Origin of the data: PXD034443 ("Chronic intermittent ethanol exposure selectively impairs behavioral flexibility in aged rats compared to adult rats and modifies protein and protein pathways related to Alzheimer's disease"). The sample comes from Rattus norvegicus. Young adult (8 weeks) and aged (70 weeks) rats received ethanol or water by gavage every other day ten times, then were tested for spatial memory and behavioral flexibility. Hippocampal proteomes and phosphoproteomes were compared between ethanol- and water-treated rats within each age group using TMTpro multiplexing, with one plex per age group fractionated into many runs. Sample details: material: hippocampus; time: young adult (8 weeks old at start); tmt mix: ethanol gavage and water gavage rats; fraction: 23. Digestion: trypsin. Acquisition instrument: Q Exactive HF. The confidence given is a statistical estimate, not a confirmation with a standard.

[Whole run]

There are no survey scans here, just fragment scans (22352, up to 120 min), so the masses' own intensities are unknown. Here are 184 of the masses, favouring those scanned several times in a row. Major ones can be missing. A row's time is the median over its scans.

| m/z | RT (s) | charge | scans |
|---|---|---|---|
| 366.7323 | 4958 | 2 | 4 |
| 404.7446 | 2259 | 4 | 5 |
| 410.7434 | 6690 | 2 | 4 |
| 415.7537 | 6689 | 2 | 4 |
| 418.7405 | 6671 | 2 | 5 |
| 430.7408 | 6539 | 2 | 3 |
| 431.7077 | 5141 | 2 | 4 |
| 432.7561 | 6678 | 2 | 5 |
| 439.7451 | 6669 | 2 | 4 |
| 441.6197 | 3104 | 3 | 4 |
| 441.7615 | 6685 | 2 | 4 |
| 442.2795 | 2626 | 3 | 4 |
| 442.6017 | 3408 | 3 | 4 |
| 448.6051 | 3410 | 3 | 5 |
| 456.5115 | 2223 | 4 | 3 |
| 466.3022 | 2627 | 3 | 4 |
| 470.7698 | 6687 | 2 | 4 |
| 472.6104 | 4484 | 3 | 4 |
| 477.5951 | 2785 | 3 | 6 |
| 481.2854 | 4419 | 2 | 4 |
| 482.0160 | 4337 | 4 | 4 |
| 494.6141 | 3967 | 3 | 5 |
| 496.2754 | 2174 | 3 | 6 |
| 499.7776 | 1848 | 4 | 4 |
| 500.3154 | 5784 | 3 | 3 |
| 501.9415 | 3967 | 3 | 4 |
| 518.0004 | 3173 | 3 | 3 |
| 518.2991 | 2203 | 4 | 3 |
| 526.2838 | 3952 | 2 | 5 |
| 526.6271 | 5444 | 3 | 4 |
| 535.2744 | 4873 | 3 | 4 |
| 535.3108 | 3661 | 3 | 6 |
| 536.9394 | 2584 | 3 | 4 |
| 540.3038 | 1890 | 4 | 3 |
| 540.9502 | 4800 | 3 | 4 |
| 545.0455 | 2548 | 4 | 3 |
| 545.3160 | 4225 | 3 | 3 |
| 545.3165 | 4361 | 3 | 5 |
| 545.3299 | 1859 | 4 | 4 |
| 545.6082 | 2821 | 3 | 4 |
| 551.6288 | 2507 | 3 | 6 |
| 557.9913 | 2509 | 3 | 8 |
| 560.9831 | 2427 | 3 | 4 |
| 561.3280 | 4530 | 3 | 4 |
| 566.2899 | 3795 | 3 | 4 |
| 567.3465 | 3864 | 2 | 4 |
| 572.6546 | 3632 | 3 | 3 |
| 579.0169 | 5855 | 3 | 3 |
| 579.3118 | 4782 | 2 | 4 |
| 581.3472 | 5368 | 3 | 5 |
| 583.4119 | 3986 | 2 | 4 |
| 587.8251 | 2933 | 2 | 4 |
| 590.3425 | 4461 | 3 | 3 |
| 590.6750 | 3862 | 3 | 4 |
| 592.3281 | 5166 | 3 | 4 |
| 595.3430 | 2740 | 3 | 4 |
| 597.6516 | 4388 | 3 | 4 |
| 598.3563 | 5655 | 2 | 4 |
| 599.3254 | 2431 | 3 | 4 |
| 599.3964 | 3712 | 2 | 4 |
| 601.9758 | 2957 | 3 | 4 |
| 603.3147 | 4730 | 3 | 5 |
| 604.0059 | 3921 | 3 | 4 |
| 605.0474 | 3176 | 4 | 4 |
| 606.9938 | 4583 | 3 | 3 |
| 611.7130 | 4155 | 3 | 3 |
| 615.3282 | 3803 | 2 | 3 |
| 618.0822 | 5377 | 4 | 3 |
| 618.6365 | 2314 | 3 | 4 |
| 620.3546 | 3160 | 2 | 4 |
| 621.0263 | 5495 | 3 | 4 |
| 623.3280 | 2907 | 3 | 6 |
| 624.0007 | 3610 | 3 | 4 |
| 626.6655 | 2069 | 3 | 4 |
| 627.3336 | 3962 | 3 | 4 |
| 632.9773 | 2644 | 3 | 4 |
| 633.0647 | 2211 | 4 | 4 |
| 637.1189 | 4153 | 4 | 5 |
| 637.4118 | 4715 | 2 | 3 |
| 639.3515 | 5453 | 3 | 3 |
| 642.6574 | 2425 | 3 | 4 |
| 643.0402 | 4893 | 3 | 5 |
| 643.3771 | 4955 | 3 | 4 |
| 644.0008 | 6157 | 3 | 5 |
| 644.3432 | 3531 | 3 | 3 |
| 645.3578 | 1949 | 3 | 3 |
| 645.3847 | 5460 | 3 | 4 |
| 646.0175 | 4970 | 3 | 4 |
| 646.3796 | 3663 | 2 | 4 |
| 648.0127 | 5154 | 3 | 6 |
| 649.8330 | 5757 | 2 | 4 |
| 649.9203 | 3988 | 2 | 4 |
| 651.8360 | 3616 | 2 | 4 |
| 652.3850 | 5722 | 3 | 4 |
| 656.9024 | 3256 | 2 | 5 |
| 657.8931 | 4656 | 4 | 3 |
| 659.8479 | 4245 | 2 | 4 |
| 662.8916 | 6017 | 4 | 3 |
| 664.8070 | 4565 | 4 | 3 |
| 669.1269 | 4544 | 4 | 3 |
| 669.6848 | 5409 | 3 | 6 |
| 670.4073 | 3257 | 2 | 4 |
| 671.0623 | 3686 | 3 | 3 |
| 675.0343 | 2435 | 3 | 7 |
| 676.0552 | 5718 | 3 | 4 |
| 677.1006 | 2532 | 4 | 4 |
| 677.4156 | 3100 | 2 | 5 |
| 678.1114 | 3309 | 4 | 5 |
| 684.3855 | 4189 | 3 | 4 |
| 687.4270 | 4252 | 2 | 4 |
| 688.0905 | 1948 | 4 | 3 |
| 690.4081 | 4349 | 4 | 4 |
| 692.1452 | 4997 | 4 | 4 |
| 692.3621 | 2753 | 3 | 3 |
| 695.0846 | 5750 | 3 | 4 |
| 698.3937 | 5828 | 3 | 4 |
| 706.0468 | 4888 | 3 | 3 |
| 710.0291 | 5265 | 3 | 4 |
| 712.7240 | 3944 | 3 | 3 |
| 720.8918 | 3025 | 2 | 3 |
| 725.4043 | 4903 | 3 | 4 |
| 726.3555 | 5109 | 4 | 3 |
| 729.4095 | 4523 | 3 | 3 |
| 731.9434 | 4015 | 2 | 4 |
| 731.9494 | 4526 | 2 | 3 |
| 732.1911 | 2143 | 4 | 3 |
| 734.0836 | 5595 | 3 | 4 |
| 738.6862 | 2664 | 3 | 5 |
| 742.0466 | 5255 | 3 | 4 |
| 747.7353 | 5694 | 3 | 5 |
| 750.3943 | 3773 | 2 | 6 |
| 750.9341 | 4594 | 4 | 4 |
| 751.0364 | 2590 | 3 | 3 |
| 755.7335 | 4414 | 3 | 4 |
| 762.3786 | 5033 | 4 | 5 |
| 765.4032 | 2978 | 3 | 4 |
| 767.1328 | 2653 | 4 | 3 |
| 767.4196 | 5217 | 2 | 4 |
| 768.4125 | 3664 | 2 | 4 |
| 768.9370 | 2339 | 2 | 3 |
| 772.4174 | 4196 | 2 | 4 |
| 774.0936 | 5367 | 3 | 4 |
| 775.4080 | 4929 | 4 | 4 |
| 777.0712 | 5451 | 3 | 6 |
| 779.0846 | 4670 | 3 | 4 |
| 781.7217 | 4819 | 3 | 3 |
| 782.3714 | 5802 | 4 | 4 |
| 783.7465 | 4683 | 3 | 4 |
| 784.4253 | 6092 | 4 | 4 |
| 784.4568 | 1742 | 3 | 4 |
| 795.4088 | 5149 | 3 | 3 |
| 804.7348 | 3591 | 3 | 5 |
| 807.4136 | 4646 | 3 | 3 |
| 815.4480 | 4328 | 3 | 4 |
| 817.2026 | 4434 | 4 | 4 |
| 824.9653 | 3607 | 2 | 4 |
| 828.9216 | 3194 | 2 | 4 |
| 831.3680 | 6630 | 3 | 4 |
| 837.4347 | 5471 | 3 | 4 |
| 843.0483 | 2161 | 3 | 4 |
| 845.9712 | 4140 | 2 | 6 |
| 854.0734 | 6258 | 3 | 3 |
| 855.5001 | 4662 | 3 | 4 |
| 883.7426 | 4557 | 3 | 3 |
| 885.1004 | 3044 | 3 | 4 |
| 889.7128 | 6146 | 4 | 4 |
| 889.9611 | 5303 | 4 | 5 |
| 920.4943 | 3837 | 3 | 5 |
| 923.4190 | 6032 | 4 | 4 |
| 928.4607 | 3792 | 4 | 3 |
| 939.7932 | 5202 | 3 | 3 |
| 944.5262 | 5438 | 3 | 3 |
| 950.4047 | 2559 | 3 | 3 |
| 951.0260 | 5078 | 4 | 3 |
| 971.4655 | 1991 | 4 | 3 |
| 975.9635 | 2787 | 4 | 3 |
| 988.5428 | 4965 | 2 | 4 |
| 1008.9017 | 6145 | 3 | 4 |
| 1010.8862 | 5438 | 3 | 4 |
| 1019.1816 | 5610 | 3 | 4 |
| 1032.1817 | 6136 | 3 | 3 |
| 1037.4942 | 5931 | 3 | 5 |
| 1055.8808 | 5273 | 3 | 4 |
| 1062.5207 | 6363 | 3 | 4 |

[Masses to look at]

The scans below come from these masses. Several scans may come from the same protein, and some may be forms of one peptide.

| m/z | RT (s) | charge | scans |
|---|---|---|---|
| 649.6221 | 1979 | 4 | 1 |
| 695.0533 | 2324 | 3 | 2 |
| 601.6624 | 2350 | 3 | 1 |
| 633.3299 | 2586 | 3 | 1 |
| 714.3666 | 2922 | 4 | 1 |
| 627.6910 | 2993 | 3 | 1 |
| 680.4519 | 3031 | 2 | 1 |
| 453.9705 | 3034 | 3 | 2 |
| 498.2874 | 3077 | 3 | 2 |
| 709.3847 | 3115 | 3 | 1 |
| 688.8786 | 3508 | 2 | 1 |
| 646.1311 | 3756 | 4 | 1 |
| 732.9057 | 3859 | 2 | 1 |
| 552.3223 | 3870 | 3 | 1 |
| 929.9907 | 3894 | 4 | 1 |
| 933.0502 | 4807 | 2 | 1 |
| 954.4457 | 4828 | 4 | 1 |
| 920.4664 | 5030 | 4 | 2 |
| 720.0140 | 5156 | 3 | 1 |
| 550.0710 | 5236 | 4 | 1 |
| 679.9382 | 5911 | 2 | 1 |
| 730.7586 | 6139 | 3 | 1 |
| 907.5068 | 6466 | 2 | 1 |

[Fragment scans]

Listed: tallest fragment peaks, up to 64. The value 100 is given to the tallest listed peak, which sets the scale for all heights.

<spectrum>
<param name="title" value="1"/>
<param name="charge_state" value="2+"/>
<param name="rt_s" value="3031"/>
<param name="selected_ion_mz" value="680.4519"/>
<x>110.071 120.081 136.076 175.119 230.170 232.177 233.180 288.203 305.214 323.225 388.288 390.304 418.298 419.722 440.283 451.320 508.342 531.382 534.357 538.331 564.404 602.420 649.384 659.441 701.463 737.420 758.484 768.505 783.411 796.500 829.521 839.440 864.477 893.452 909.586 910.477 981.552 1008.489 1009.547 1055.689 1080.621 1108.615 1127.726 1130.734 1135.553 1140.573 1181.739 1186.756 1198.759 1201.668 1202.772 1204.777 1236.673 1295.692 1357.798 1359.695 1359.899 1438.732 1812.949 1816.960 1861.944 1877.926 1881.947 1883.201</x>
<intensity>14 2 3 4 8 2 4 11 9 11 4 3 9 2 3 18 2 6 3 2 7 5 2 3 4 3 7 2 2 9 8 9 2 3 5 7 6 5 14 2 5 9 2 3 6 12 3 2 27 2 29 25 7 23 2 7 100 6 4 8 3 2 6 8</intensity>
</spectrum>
Peak labels:
- 451.320: y1 +K[+304.2071]
- 564.404: y2 +L
- 701.463: y3 +H
- 758.484: y4 +G
- 829.521: y5 +A
- 418.298: b1 +[+304.2071]-L
- 531.382: b2 +L
- 602.420: b3 +A
- 659.441: b4 +G
- 796.500: b5 +H
- 909.586: b6 +L
- 390.304: a1
- 768.505: a5
- 1359.899: precursor
- 110.071: immonium H
- 305.214: tag ion
Candidate peptides:
  [+304.2071]-LLAGHLK[+304.2071] - 0.99

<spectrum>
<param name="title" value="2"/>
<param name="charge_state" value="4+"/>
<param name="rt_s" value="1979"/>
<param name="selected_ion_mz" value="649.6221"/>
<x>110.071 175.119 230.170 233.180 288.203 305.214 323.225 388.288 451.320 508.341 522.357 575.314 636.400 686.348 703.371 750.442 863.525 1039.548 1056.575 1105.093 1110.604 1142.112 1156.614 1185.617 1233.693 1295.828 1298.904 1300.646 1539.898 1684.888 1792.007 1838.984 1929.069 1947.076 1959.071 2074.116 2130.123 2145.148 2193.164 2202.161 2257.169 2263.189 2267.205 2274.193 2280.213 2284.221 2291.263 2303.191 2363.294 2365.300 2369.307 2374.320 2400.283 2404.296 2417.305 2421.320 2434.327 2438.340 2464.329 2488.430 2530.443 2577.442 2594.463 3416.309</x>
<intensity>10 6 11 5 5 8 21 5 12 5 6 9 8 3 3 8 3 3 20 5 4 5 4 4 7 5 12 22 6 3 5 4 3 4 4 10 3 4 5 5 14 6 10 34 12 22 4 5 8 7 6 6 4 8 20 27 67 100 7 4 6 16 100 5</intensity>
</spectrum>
Peak labels:
- 451.320: y1 +K[+304.2071]
- 522.357: y2 +A
- 636.400: y3 +N
- 750.442: y4 +N
- 863.525: y5 +L
- 1295.828: y6 +K[+304.2071]
- 1539.898: y8 +ED
- 1056.575: b6
- 1185.617: b7 +E
- 1300.646: b8 +D
- 2074.116: b12
- 2145.148: b13 +A
- 1039.548: b6-17
- 110.071: immonium H
- 305.214: tag ion
Candidate peptides:
  [+304.2071]-REHLTDEDK[+304.2071]LNNAK[+304.2071] - 0.99

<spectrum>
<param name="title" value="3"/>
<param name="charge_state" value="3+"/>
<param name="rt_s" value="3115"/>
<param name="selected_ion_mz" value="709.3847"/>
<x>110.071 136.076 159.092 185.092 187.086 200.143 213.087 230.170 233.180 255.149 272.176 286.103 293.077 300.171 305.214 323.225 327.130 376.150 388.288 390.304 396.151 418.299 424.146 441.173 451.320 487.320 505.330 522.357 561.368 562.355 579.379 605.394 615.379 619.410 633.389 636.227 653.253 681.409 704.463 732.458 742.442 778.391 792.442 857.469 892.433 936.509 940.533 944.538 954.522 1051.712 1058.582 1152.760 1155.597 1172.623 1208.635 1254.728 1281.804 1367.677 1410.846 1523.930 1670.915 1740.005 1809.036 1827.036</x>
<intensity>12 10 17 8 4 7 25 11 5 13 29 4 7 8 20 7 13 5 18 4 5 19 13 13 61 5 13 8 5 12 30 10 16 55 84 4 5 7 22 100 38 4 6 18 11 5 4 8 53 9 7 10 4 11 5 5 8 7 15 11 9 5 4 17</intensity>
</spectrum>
Peak labels:
- 451.320: y1 +K[+304.2071]
- 579.379: y2 +Q
- 742.442: y3 +Y
- 857.469: y4 +D
- 954.522: y5 +P
- 418.299: b1 +[+304.2071]-L
- 505.330: b2 +S
- 633.389: b3 +Q
- 732.458: b4 +V
- 944.538: b6 +PD
- 1058.582: b7 +N
- 1172.623: b8 +N
- 561.368: y2-18
- 562.355: y2-17
- 936.509: y5-18
- 487.320: b2-18
- 615.379: b3-18
- 1155.597: b8-17
- 1367.677: b10-17
- 390.304: a1
- 605.394: a3
- 704.463: a4
- 185.092: PD-28 internal
- 213.087: PD internal
- 327.130: PDN internal
- 376.150: PDY internal
- 441.173: PDNN internal
- 653.253: PDNNPD internal
- 136.076: immonium Y
- 305.214: tag ion
Candidate peptides:
  [+304.2071]-LSQVPDNNPDYQK[+304.2071] - 0.99

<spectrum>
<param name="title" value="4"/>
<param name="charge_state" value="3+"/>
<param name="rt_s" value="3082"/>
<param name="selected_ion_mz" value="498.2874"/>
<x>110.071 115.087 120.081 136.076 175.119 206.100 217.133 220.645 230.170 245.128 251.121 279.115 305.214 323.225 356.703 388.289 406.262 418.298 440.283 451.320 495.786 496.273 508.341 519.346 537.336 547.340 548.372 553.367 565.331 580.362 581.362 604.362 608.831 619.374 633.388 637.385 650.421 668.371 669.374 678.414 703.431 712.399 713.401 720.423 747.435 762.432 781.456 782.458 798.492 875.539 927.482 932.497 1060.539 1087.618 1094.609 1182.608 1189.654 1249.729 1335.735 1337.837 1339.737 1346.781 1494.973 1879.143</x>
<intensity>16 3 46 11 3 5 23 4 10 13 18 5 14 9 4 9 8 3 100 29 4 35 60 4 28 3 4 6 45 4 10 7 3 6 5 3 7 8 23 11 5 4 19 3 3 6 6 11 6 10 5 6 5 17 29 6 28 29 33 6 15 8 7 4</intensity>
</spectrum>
Peak labels:
- 451.320: y1 +K[+304.2071]
- 508.341: y2 +G
- 668.371: y3 +C[+57.0215]
- 781.456: y4 +L
- 712.399: b3 +[+304.2071]-FPY
- 120.081: immonium F
- 136.076: immonium Y
- 305.214: tag ion
Candidate peptides:
  [+304.2071]-FPYLC[+57.0215]GK[+304.2071] - 0.95

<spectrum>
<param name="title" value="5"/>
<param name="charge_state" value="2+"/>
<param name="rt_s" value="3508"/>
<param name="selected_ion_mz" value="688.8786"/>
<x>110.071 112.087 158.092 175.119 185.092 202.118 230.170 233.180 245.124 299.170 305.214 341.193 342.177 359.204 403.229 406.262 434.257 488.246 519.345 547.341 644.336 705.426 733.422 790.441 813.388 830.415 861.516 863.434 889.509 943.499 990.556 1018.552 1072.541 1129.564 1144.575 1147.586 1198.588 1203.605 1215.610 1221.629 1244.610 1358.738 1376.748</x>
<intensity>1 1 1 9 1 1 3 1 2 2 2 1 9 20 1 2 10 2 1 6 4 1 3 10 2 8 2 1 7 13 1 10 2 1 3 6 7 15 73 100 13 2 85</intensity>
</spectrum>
Peak labels:
- 175.119: y1 +R
- 359.204: y3 +PS
- 488.246: y4 +E
- 644.336: y6 +GV
- 830.415: y7 +W
- 943.499: y8 +I
- 434.257: b1 +[+304.2071]-E
- 547.341: b2 +I
- 733.422: b3 +W
- 790.441: b4 +G
- 889.509: b5 +V
- 1018.552: b6 +E
- 158.092: y1-17
- 245.124: y2-17
- 341.193: y3-18
- 342.177: y3-17
- 813.388: y7-17
- 406.262: a1
- 519.345: a2
- 705.426: a3
- 861.516: a5
- 990.556: a6
- 1376.748: precursor
- 112.087: immonium R-17
- 305.214: tag ion
Candidate peptides:
  [+304.2071]-EIWGVEPSR - 0.99

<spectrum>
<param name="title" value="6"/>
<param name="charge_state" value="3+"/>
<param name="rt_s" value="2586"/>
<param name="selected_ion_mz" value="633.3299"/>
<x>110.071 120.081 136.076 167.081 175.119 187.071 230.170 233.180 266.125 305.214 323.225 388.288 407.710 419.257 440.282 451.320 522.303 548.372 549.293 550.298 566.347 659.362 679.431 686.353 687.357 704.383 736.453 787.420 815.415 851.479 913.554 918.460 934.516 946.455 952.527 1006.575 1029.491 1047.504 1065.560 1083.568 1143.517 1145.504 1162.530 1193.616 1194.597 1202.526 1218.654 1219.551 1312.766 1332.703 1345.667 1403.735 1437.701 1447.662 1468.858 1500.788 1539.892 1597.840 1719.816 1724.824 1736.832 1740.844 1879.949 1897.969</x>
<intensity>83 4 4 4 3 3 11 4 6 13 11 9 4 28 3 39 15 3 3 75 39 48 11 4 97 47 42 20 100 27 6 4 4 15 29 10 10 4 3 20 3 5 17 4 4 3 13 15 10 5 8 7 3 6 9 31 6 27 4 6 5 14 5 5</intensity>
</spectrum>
Peak labels:
- 451.320: y1 +K[+304.2071]
- 566.347: y2 +D
- 679.431: y3 +L
- 736.453: y4 +G
- 851.479: y5 +D
- 952.527: y6 +T
- 1083.568: y7 +M
- 419.257: b1 +[+304.2071]-N
- 550.298: b2 +M
- 687.357: b3 +H
- 815.415: b4 +Q
- 946.455: b5 +M
- 1047.504: b6 +T
- 1162.530: b7 +D
- 1219.551: b8 +G
- 1447.662: b10 +LD
- 934.516: y6-18
- 1065.560: y7-18
- 1193.616: y8-18
- 1194.597: y8-17
- 1029.491: b6-18
- 1145.504: b7-17
- 1202.526: b8-17
- 522.303: a2
- 659.362: a3
- 787.420: a4
- 918.460: a5
- 1897.969: precursor
- 266.125: HQ internal
- 110.071: immonium H
- 305.214: tag ion
Candidate peptides:
  [+304.2071]-NMHQMTDGLDK[+304.2071] - 0.99

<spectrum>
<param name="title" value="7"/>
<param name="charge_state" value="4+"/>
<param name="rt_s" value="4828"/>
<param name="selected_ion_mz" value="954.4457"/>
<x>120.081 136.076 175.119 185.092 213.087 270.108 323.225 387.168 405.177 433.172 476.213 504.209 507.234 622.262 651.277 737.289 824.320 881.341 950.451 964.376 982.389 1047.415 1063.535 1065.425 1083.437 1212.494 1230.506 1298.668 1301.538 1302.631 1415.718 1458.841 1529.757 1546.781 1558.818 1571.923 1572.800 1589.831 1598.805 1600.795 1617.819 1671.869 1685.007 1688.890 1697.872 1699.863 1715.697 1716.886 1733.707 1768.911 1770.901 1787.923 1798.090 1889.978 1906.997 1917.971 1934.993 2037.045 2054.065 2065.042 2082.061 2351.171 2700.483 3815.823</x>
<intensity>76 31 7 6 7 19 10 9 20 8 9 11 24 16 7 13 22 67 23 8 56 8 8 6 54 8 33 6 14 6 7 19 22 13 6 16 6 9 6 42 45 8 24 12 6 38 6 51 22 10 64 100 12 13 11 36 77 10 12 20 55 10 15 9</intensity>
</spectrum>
Peak labels: none made
Candidate peptides: unidentified

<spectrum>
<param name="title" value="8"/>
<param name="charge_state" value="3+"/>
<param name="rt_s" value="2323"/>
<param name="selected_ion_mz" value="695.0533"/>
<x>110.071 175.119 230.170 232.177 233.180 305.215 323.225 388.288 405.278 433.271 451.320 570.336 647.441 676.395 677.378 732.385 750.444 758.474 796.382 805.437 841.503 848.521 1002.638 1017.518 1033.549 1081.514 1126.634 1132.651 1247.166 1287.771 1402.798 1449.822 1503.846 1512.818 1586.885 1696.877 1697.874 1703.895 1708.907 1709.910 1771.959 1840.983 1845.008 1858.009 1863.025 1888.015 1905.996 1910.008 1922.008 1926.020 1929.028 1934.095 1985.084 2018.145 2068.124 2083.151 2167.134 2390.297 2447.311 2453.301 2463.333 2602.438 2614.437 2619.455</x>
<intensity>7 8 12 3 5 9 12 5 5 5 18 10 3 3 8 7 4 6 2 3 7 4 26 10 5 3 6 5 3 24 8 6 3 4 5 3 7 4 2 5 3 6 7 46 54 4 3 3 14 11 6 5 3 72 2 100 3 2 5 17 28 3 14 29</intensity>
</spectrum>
Peak labels:
- 175.119: y1 +R
- 570.336: y5
- 1002.638: y6 +K[+304.2071]
- 1287.771: y9 +GLD
- 1402.798: y10 +D
- 1503.846: y11 +T
- 433.271: b1 +[+304.2071]-Q
- 796.382: b4 +M[+15.9949]TD
- 1081.514: b7 +GLD
- 1586.885: y12-64
- 732.385: b4-64
- 1017.518: b7-64
- 1449.822: b8-64
- 405.278: a1
- 2083.151: precursor
- 305.215: tag ion
Candidate peptides:
  [+304.2071]-QM[+15.9949]TDGLDK[+304.2071]PGQIR - 0.90

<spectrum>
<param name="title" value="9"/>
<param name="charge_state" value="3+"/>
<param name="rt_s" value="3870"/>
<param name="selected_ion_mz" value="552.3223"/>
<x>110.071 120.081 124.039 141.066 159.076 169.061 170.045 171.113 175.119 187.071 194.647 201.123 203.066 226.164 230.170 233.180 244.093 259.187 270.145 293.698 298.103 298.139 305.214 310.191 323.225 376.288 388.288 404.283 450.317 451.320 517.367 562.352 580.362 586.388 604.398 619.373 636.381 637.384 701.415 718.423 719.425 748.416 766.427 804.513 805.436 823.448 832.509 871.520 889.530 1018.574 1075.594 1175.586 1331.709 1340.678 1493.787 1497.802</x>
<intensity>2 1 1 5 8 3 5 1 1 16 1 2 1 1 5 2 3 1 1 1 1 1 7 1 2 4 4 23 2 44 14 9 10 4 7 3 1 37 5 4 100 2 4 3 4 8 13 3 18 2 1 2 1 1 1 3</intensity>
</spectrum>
Peak labels:
- 451.320: y1 +K[+304.2071]
- 226.164: y1^2
- 580.362: y2 +E
- 637.384: y3 +G
- 766.427: y4 +E
- 823.448: y5 +G
- 404.283: b1 +[+304.2071]-V
- 517.367: b2 +L
- 604.398: b3 +S
- 719.425: b4 +D
- 832.509: b5 +L
- 889.530: b6 +G
- 1018.574: b7 +E
- 1075.594: b8 +G
- 562.352: y2-18
- 619.373: y3-18
- 310.191: y3-18^2
- 748.416: y4-18
- 805.436: y5-18
- 586.388: b3-18
- 701.415: b4-18
- 871.520: b6-18
- 376.288: a1
- 804.513: a5
- 159.076: GE-28 internal
- 169.061: GE-18 internal
- 171.113: LG internal
- 187.071: GE internal
- 201.123: LS internal
- 203.066: SD internal
- 244.093: GEG internal
- 305.214: tag ion
Candidate peptides:
  [+304.2071]-VLSDLGEGEK[+304.2071] - 0.99

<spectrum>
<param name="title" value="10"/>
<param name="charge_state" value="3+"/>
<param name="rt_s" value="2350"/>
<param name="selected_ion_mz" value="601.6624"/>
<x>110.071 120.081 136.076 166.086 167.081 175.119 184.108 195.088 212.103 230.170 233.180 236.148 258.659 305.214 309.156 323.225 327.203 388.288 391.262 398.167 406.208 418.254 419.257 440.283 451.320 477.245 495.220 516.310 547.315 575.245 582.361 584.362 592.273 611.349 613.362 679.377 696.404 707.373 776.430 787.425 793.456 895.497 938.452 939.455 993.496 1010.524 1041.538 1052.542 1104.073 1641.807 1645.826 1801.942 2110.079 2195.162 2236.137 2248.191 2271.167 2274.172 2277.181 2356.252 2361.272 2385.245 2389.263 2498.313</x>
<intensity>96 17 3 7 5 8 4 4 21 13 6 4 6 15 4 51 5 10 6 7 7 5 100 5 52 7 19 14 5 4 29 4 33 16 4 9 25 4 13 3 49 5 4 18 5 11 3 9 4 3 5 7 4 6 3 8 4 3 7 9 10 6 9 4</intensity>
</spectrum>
Peak labels:
- 451.320: y1 +K[+304.2071]
- 582.361: y2 +M
- 696.404: y3 +N
- 793.456: y4 +P
- 419.257: b1 +[+304.2071]-N
- 516.310: b2 +P
- 613.362: b3 +P
- 895.497: b6 +PNA
- 1010.524: b7 +D
- 679.377: y3-17
- 776.430: y4-17
- 993.496: b7-17
- 391.262: a1
- 309.156: PPN internal
- 398.167: PNAD internal
- 406.208: PPPN internal
- 477.245: PPPNA internal
- 495.220: PPNAD internal
- 592.273: PPPNAD internal
- 305.214: tag ion
Candidate peptides:
  [+304.2071]-NPPPNADPNMK[+304.2071] - 0.99

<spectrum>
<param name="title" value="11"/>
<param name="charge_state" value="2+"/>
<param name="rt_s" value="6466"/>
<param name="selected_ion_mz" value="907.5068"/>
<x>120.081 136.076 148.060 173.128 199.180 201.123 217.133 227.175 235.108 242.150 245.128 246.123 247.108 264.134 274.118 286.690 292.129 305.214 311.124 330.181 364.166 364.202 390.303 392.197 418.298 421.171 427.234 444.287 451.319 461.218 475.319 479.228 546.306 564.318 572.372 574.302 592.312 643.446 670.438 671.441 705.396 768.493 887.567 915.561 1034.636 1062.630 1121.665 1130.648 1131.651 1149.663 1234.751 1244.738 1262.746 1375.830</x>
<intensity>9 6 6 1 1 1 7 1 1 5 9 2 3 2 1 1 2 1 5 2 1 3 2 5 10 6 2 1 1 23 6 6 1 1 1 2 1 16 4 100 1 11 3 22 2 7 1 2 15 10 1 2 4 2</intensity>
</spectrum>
Peak labels:
- 148.060: y1 +E
- 311.124: y2 +Y
- 418.298: b1 +[+304.2071]-L
- 475.319: b2 +G
- 572.372: b3 +P
- 671.441: b4 +V
- 768.493: b5 +P
- 915.561: b6 +F
- 1062.630: b7 +F
- 1149.663: b8 +S
- 1262.746: b9 +L
- 1375.830: b10 +L
- 421.171: y3-18
- 1131.651: b8-18
- 1244.738: b9-18
- 390.303: a1
- 643.446: a4
- 887.567: a6
- 1034.636: a7
- 1121.665: a8
- 1234.751: a9
- 173.128: SL-28 internal
- 199.180: LL-28 internal
- 201.123: SL internal
- 217.133: PF-28 internal
- 227.175: LL internal
- 235.108: FS internal
- 242.150: LQ internal
- 245.128: PF internal
- 264.134: QY-28 internal
- 292.129: QY internal
- 392.197: PFF internal
- 479.228: PFFS internal
- 592.312: PFFSL internal
- 705.396: PFFSLL internal
- 120.081: immonium F
- 136.076: immonium Y
- 305.214: tag ion
Candidate peptides:
  [+304.2071]-LGPVPFFSLLQYE - 0.99

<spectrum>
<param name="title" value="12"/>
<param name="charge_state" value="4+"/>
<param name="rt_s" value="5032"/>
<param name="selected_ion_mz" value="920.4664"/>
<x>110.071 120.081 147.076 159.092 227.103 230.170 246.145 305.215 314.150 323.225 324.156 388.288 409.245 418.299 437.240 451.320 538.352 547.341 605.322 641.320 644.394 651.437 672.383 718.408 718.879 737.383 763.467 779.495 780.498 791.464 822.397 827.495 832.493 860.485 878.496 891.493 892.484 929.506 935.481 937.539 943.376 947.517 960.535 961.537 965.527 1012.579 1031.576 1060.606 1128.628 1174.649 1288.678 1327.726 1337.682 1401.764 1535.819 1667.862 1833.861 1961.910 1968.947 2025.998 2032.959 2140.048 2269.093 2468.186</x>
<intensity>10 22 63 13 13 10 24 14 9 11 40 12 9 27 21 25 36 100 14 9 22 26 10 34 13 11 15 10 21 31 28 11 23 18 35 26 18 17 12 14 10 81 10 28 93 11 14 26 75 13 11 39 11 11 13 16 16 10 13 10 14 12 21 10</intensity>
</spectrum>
Peak labels:
- 147.076: y1 +Q
- 246.145: y2 +V
- 418.299: b1 +[+304.2071]-I
- 547.341: b2 +E
- 644.394: b3 +P
- 791.464: b4 +F
- 878.496: b5 +S
- 965.527: b6 +S
- 1288.678: b9 +PPE
- 1401.764: b10 +L
- 860.485: b5-18
- 947.517: b6-18
- 763.467: a4
- 324.156: PPE internal
- 437.240: PPEL internal
- 891.493: PDVM[+15.9949]K[+304.2071] internal
- 120.081: immonium F
- 305.215: tag ion
Candidate peptides:
  [+304.2071]-IEPFSSPPELPDVM[+15.9949]K[+304.2071]PQDSGGSANEQAVQ - 0.90

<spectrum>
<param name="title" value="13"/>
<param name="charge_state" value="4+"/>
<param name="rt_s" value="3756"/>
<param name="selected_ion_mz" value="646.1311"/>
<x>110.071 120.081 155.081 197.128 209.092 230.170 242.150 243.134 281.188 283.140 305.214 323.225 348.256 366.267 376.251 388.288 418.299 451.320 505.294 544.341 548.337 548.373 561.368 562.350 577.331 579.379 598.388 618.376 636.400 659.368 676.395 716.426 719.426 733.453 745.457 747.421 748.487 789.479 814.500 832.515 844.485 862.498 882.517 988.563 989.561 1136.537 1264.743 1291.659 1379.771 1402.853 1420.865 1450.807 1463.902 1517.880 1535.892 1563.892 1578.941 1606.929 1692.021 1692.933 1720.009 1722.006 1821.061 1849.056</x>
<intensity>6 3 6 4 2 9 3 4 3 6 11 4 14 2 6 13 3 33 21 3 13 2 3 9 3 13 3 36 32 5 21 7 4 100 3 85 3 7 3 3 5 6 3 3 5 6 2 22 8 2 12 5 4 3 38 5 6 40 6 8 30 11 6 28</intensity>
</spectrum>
Peak labels:
- 451.320: y1 +K[+304.2071]
- 579.379: y2 +Q
- 636.400: y3 +G
- 733.453: y4 +P
- 862.498: y5 +E
- 1722.006: y10
- 376.251: b1 +[+304.2071]-A
- 505.294: b2 +E
- 618.376: b3 +L
- 747.421: b4 +E
- 988.563: b6 +IQ
- 1420.865: b7 +K[+304.2071]
- 1535.892: b8 +D
- 1606.929: b9 +A
- 1720.009: b10 +L
- 1849.056: b11 +E
- 561.368: y2-18
- 562.350: y2-17
- 716.426: y4-17
- 844.485: y5-18
- 1402.853: b7-18
- 1517.880: b8-18
- 348.256: a1
- 719.426: a4
- 1578.941: a9
- 1692.021: a10
- 1821.061: a11
- 155.081: PG internal
- 242.150: IQ internal
- 243.134: EL internal
- 283.140: PGQ internal
- 548.337: K[+304.2071]D internal
- 676.395: QK[+304.2071]D internal
- 789.479: IQK[+304.2071]D internal
- 305.214: tag ion
Candidate peptides:
  [+304.2071]-AELEIQK[+304.2071]DALEPGQK[+304.2071] - 0.99

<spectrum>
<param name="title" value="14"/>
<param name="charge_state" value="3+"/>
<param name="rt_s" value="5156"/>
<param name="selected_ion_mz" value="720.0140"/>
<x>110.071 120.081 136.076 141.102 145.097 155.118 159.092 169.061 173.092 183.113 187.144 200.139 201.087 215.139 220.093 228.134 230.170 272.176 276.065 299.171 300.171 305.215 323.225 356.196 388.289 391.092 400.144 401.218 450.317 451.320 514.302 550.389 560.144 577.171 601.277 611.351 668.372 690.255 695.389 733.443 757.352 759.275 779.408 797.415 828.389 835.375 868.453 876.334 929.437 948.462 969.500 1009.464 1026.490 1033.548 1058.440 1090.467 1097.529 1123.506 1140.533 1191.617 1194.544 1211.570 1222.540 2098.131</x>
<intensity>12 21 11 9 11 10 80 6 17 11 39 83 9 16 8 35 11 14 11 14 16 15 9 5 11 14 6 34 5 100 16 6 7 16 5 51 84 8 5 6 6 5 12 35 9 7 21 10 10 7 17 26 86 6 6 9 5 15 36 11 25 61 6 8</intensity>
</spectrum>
Peak labels:
- 451.320: y1 +K[+304.2071]
- 611.351: y2 +C[+57.0215]
- 668.372: y3 +G
- 797.415: y4 +E
- 868.453: y5 +A
- 969.500: y6 +T
- 215.139: b2 +TL
- 401.218: b3 +W
- 514.302: b4 +L
- 1090.467: b8
- 779.408: y4-18
- 187.144: a2
- 391.092: DC[+57.0215]D internal
- 577.171: WDC[+57.0215]D internal
- 601.277: WLWD internal
- 159.092: immonium W
- 305.215: tag ion
Candidate peptides:
  TLWLWDC[+57.0215]DVTAEGC[+57.0215]K[+304.2071] - 0.99

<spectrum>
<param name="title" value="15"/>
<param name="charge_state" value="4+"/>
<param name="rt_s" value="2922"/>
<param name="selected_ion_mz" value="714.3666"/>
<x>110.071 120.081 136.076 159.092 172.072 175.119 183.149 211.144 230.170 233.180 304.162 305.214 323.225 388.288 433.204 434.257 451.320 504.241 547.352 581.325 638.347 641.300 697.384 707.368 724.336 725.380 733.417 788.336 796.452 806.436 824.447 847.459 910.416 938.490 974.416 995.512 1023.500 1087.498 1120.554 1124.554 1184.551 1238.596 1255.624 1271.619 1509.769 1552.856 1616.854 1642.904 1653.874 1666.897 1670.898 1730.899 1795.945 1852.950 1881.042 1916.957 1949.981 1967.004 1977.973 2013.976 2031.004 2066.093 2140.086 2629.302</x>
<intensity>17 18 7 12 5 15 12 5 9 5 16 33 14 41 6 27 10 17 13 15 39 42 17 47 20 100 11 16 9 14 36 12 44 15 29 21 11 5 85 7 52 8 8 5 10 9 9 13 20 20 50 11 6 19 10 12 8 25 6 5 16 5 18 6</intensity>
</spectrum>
Peak labels:
- 175.119: y1 +R
- 304.162: y2 +E
- 433.204: y3 +E
- 504.241: y4 +A
- 641.300: y5 +H
- 788.336: y6 +M[+15.9949]
- 974.416: y7 +W
- 1087.498: y8 +I
- 1184.551: y9 +P
- 1616.854: y10 +K[+304.2071]
- 1730.899: y11 +N
- 1916.957: y13 +GE
- 2031.004: y14 +N
- 434.257: b1 +[+304.2071]-E
- 581.325: b2 +F
- 638.347: b3 +G
- 725.380: b4 +S
- 824.447: b5 +V
- 938.490: b6 +N
- 995.512: b7 +G
- 1124.554: b8 +E
- 1238.596: b9 +N
- 1670.898: b10 +K[+304.2071]
- 1881.042: b12 +PI
- 724.336: y6-64
- 910.416: y7-64
- 1023.500: y8-64
- 1120.554: y9-64
- 1552.856: y10-64
- 1666.897: y11-64
- 1795.945: y12-64
- 1967.004: y14-64
- 2013.976: y14-17
- 707.368: b4-18
- 806.436: b5-18
- 1653.874: b10-17
- 697.384: a4
- 796.452: a5
- 1642.904: a10
- 172.072: NG internal
- 183.149: PI-28 internal
- 211.144: PI internal
- 547.352: NK[+304.2071] internal
- 733.417: GENK[+304.2071] internal
- 110.071: immonium H
- 120.081: immonium F
- 159.092: immonium W
- 305.214: tag ion
Candidate peptides:
  [+304.2071]-EFGSVNGENK[+304.2071]PIWM[+15.9949]HAEER - 0.99

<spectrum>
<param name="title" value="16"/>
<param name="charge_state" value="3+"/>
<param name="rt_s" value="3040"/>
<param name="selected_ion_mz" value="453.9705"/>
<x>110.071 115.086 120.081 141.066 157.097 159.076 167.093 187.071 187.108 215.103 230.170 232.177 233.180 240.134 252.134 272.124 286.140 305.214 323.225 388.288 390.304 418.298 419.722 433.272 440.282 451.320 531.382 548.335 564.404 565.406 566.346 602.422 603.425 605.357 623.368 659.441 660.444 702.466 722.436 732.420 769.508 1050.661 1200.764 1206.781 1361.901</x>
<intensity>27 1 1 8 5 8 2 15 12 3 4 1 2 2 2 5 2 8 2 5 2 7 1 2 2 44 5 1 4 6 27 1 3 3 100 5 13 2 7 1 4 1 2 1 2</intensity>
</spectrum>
The same neutral mass as scan 1, at another charge and at about the same time. The peaks in common include that scan's b1, b2, b3, b4, y1 and y2.
Peak labels:
- 451.320: y1 +K[+304.2071]
- 564.404: y2 +L
- 418.298: b1 +[+304.2071]-L
- 531.382: b2 +L
- 602.422: b3 +A
- 659.441: b4 +G
- 390.304: a1
- 110.071: immonium H
- 305.214: tag ion
Candidate peptides:
  [+304.2071]-LLAGHLK[+304.2071] - 0.99

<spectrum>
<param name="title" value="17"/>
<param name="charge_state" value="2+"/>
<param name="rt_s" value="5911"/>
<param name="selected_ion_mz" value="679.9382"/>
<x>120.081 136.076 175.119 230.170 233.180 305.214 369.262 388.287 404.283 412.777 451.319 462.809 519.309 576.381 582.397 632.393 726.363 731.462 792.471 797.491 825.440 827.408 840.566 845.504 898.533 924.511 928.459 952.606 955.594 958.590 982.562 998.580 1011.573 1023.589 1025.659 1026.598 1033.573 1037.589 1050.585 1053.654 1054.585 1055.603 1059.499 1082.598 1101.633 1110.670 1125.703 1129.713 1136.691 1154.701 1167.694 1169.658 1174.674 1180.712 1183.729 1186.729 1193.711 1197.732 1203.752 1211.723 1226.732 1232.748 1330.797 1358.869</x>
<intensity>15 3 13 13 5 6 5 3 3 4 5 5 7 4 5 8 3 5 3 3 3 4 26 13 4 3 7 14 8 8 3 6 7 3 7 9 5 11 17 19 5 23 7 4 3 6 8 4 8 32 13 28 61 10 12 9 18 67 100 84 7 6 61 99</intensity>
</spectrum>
Peak labels:
- 175.119: y1 +R
- 840.566: y7
- 955.594: y8 +D
- 404.283: b1 +[+304.2071]-V
- 519.309: b2 +D
- 632.393: b3 +I
- 731.462: b4 +V
- 845.504: b5 +N
- 958.590: b6 +L
- 1053.654: b7-18
- 1358.869: precursor
- 305.214: tag ion
Candidate peptides:
  [+304.2071]-VDIVNLLLR - 0.90

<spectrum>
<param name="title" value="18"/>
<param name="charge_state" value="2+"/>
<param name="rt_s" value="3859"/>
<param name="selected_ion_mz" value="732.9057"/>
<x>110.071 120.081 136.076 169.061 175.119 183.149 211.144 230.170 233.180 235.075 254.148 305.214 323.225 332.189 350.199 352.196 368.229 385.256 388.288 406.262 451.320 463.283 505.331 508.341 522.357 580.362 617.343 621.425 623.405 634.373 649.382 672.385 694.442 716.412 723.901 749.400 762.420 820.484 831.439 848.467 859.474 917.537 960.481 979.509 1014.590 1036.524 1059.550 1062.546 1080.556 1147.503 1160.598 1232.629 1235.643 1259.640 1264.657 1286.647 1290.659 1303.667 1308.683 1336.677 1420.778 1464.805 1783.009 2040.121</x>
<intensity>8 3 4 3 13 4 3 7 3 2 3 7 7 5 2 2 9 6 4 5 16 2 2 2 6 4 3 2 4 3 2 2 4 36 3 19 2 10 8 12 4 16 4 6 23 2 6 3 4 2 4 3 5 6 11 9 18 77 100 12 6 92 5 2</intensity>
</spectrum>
Peak labels:
- 175.119: y1 +R
- 385.256: y3 +PL
- 617.343: y5 +MT
- 716.412: y6 +V
- 831.439: y7 +D
- 960.481: y8 +E
- 1059.550: y9 +V
- 406.262: b1 +[+304.2071]-T
- 505.331: b2 +V
- 634.373: b3 +E
- 749.400: b4 +D
- 848.467: b5 +V
- 979.509: b6 +M
- 1080.556: b7 +T
- 368.229: y3-17
- 350.199: y6-17^2
- 1062.546: b7-18
- 723.901: precursor-18^2
- 1464.805: precursor
- 305.214: tag ion
Candidate peptides:
  [+304.2071]-TVEDVMTPLR - 0.99

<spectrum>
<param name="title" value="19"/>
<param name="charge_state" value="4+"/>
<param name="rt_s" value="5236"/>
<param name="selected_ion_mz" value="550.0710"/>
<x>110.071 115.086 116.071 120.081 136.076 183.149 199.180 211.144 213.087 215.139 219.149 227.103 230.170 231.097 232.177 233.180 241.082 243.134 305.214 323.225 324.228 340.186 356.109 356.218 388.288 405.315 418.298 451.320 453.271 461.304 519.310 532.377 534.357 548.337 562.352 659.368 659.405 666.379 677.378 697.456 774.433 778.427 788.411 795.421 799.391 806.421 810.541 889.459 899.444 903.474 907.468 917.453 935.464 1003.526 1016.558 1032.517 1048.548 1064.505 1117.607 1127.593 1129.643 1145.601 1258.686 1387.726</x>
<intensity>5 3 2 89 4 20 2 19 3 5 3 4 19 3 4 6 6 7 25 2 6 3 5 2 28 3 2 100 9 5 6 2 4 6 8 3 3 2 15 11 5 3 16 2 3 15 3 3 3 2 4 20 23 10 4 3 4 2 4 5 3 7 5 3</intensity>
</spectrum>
Peak labels:
- 451.320: y1 +K[+304.2071]
- 697.456: y3 +FV
- 810.541: y4 +L
- 806.421: b4
- 935.464: b5 +E
- 1032.517: b6 +P
- 1145.601: b7 +L
- 1258.686: b8 +I
- 1387.726: b9 +E
- 532.377: y2-18
- 241.082: b2-18
- 356.109: b3-18
- 788.411: b4-18
- 917.453: b5-18
- 1127.593: b7-18
- 231.097: a2
- 778.427: a4
- 907.468: a5
- 1117.607: a7
- 183.149: PL-28 internal
- 211.144: PL internal
- 215.139: IE-28 internal
- 227.103: EP internal
- 243.134: IE internal
- 324.228: PLI internal
- 340.186: EPL internal
- 356.218: LIE internal
- 453.271: EPLI internal
- 534.357: K[+304.2071]E-28 internal
- 548.337: DK[+304.2071] internal
- 562.352: K[+304.2071]E internal
- 659.368: EDK[+304.2071]-18 internal
- 659.405: K[+304.2071]EP internal
- 677.378: EDK[+304.2071] internal
- 774.433: DK[+304.2071]EP internal
- 120.081: immonium F
- 305.214: tag ion
Candidate peptides:
  EEDK[+304.2071]EPLIELFVK[+304.2071] - 0.99

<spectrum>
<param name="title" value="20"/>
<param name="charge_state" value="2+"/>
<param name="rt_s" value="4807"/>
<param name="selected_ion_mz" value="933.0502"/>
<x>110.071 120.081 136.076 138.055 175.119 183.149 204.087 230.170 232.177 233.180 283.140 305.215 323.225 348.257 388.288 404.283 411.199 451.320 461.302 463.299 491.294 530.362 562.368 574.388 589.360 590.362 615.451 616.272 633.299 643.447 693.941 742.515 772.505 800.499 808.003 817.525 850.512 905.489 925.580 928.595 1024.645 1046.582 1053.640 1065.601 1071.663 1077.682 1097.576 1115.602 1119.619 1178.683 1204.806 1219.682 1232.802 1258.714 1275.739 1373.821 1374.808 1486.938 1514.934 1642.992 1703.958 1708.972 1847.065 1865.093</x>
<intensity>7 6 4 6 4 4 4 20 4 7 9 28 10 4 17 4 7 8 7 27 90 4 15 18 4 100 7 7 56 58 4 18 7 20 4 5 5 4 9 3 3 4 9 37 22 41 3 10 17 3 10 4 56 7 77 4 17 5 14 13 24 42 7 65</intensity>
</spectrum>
Peak labels:
- 633.299: y6
- 1065.601: y7 +K[+304.2071]
- 1178.683: y8 +I
- 1275.739: y9 +P
- 1374.808: y10 +V
- 491.294: b1 +[+304.2071]-W
- 590.362: b2 +V
- 800.499: b4 +PI
- 1232.802: b5 +K[+304.2071]
- 693.941: b7^2 +PG
- 1514.934: b8 +Q
- 1642.992: b9 +Q
- 850.512: b10^2 +G
- 616.272: y6-17
- 1258.714: y9-17
- 463.299: a1
- 562.368: a2
- 772.505: a4
- 1204.806: a5
- 1486.938: a8
- 1865.093: precursor
- 283.140: PGQ internal
- 411.199: PGQQ internal
- 530.362: K[+304.2071]P internal
- 643.447: PIK[+304.2071] internal
- 742.515: VPIK[+304.2071] internal
- 925.580: PIK[+304.2071]PGQ internal
- 120.081: immonium F
- 305.215: tag ion
Candidate peptides:
  [+304.2071]-WVPIK[+304.2071]PGQQGF - 0.99

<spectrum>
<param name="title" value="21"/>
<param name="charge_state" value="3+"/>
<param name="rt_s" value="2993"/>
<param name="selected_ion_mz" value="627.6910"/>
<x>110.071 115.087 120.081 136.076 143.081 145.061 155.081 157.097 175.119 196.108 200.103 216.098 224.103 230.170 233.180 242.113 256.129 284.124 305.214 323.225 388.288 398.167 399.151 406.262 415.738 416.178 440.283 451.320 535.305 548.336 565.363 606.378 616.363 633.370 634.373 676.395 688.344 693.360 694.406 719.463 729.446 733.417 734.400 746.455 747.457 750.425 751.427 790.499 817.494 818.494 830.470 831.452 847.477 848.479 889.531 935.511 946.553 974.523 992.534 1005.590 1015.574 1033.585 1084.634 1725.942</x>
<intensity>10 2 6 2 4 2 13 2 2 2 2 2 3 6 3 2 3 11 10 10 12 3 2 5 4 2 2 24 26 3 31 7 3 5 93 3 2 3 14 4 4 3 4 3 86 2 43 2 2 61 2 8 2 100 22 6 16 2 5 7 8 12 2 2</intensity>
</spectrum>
Peak labels:
- 451.320: y1 +K[+304.2071]
- 565.363: y2 +N
- 694.406: y3 +E
- 751.427: y4 +G
- 848.479: y5 +P
- 935.511: y6 +S
- 992.534: y7 +G
- 406.262: b1 +[+304.2071]-T
- 535.305: b2 +E
- 634.373: b3 +V
- 747.457: b4 +L
- 818.494: b5 +A
- 889.531: b6 +A
- 946.553: b7 +G
- 1033.585: b8 +S
- 548.336: y2-17
- 676.395: y3-18
- 733.417: y4-18
- 734.400: y4-17
- 830.470: y5-18
- 831.452: y5-17
- 415.738: y5-18^2
- 974.523: y7-18
- 616.363: b3-18
- 729.446: b4-18
- 1015.574: b8-18
- 606.378: a3
- 719.463: a4
- 790.499: a5
- 1005.590: a8
- 115.087: AA-28 internal
- 143.081: AA internal
- 145.061: GS internal
- 155.081: PG internal
- 200.103: AAG internal
- 216.098: AGS internal
- 224.103: GSP-18 internal
- 242.113: GSP internal
- 284.124: PGE internal
- 398.167: PGEN internal
- 305.214: tag ion
Candidate peptides:
  [+304.2071]-TEVLAAGSPGENK[+304.2071] - 0.99

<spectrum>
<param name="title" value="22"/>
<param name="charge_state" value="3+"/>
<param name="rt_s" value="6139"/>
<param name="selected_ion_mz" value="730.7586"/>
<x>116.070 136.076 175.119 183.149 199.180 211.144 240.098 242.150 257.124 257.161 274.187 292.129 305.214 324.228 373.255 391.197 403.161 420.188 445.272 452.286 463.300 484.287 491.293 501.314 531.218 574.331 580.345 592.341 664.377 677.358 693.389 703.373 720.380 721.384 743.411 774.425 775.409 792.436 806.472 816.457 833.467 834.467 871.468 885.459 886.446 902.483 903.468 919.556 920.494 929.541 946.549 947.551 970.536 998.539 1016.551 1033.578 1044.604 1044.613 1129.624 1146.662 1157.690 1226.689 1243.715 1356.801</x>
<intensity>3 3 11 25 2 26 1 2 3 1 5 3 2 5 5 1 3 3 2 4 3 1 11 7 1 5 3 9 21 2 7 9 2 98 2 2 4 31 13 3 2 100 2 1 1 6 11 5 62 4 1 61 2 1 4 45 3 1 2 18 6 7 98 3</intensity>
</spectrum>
Peak labels:
- 175.119: y1 +R
- 274.187: y2 +V
- 373.255: y3 +V
- 501.314: y4 +Q
- 664.377: y5 +Y
- 792.436: y6 +Q
- 920.494: y7 +Q
- 1033.578: y8 +I
- 1146.662: y9 +L
- 1243.715: y10 +P
- 1356.801: y11 +L
- 491.293: b1 +[+304.2071]-W
- 592.341: b2 +T
- 721.384: b3 +E
- 834.467: b4 +L
- 947.551: b5 +L
- 1044.604: b6 +P
- 1157.690: b7 +L
- 257.161: y2-17
- 484.287: y4-17
- 775.409: y6-17
- 903.468: y7-17
- 1016.551: y8-17
- 1226.689: y10-17
- 574.331: b2-18
- 703.373: b3-18
- 816.457: b4-18
- 929.541: b5-18
- 463.300: a1
- 693.389: a3
- 806.472: a4
- 919.556: a5
- 183.149: LP-28 internal
- 211.144: LP internal
- 242.150: IQ internal
- 257.124: QQ internal
- 292.129: QY internal
- 324.228: LLP internal
- 391.197: YQV internal
- 420.188: QQY internal
- 452.286: PLIQ internal
- 580.345: PLIQQ internal
- 743.411: PLIQQY internal
- 136.076: immonium Y
- 305.214: tag ion
Candidate peptides:
  [+304.2071]-WTELLPLIQQYQVVR - 0.99

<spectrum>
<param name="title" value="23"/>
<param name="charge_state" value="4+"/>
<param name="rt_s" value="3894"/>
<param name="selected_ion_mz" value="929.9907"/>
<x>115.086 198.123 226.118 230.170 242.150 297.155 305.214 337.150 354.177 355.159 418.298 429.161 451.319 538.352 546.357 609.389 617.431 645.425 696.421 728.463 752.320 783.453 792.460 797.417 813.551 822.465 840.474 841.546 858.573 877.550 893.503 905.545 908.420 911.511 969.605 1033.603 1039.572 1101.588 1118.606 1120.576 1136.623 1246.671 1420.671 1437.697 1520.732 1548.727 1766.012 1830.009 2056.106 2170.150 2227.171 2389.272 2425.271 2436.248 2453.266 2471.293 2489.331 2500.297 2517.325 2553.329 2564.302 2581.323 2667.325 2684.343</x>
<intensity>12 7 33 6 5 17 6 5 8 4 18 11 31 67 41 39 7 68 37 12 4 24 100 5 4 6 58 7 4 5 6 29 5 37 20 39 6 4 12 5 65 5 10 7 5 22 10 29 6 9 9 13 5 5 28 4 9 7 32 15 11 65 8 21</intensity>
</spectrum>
Peak labels:
- 451.319: y1 +K[+304.2071]
- 538.352: y2 +S
- 609.389: y3 +A
- 696.421: y4 +S
- 783.453: y5 +S
- 840.474: y6 +G
- 911.511: y7 +A
- 1039.572: y8 +Q
- 1136.623: y9 +P
- 2684.343: y23
- 418.298: b1 +[+304.2071]-L
- 546.357: b2 +Q
- 645.425: b3 +V
- 792.460: b4 +M[+15.9949]
- 905.545: b5 +I
- 1033.603: b6 +Q
- 1830.009: b13
- 2056.106: b15 +PE
- 2170.150: b16 +N
- 2227.171: b17 +G
- 2453.266: b19 +PE
- 2581.323: b20 +Q
- 822.465: y6-18
- 893.503: y7-18
- 1118.606: y9-18
- 1246.671: y10-18
- 2667.325: y23-17
- 728.463: b4-64
- 841.546: b5-64
- 969.605: b6-64
- 1766.012: b13-64
- 2389.272: b19-64
- 2436.248: b19-17
- 2517.325: b20-64
- 2564.302: b20-17
- 617.431: a3
- 877.550: a5
- 2425.271: a19
- 2553.329: a20
- 198.123: QP-28 internal
- 226.118: QP internal
- 242.150: IQ internal
- 297.155: PQA internal
- 337.150: PEQ-18 internal
- 354.177: QPQ internal
- 355.159: PEQ internal
- 429.161: PSED internal
- 305.214: tag ion
Candidate peptides:
  [+304.2071]-LQVM[+15.9949]IQPSEDIVRPENGPEQPQAGSSASK[+304.2071] - 0.99

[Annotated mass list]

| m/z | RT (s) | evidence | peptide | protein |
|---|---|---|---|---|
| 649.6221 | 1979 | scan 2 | [+304.2071]-REHLTDEDK[+304.2071]LNNAK[+304.2071] | Pls1 |
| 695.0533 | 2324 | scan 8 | [+304.2071]-QM[+15.9949]TDGLDK[+304.2071]PGQIR | Slc6a1 |
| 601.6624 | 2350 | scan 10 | [+304.2071]-NPPPNADPNMK[+304.2071] | Fubp1 |
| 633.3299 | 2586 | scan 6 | [+304.2071]-NMHQMTDGLDK[+304.2071] | Slc6a1 |
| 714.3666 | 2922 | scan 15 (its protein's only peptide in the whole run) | [+304.2071]-EFGSVNGENK[+304.2071]PIWM[+15.9949]HAEER | Klc2 (rests on one peptide) |
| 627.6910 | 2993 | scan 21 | [+304.2071]-TEVLAAGSPGENK[+304.2071] | Cnnm2 |
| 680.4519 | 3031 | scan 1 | [+304.2071]-LLAGHLK[+304.2071] | Aprt |
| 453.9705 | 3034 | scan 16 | [+304.2071]-LLAGHLK[+304.2071] | Aprt |
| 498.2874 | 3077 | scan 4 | [+304.2071]-FPYLC[+57.0215]GK[+304.2071] | Slc6a1 |
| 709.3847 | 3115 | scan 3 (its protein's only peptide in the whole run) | [+304.2071]-LSQVPDNNPDYQK[+304.2071] | Lss (rests on one peptide) |
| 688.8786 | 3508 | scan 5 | [+304.2071]-EIWGVEPSR | Pygm |
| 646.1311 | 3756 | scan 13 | [+304.2071]-AELEIQK[+304.2071]DALEPGQK[+304.2071] | Aprt |
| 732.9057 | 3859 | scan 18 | [+304.2071]-TVEDVMTPLR | Cnnm2 |
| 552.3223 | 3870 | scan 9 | [+304.2071]-VLSDLGEGEK[+304.2071] | Pls1 |
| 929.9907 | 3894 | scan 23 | [+304.2071]-LQVM[+15.9949]IQPSEDIVRPENGPEQPQAGSSASK[+304.2071] | Slc6a1 |
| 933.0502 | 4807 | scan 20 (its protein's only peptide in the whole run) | [+304.2071]-WVPIK[+304.2071]PGQQGF | Evl (rests on one peptide) |
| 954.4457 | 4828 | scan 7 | not assigned | - |
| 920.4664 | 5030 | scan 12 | [+304.2071]-IEPFSSPPELPDVM[+15.9949]K[+304.2071]PQDSGGSANEQAVQ | Elob |
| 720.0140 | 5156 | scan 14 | TLWLWDC[+57.0215]DVTAEGC[+57.0215]K[+304.2071] | Rnh1 |
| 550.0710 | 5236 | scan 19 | EEDK[+304.2071]EPLIELFVK[+304.2071] | Clic4 |
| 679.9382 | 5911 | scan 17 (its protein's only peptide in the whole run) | [+304.2071]-VDIVNLLLR | Rnasel (rests on one peptide) |
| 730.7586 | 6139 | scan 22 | [+304.2071]-WTELLPLIQQYQVVR | Rnh1 |
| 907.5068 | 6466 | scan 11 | [+304.2071]-LGPVPFFSLLQYE | Aprt |

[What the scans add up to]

- Scans 1, 11, 13 and 16: 3 peptides of Adenine phosphoribosyltransferase (Aprt, P36972). These scans cover residues 45-51, 108-122 and 168-180 of its 180 residues.
- Scans 2 and 9: 2 peptides of Plastin 1 (Pls1, A0A0G2QC04). These scans cover residues 515-524 and 580-593 of its 637 residues.
- Scans 4, 6, 8 and 23: 4 peptides of Sodium- and chloride-dependent GABA transporter 1 (Slc6a1, P23978). These scans cover residues 70-76, 196-211 and 567-595 of its 599 residues.
- Scans 14 and 22: 2 peptides of Ribonuclease inhibitor (Rnh1, P29315). These scans cover residues 15-29 and 255-269 of its 456 residues.
- Scans 18 and 21: 2 peptides of Metal transporter CNNM2 (Cnnm2, Q5U2P1). These scans cover residues 445-454 and 736-748 of its 875 residues.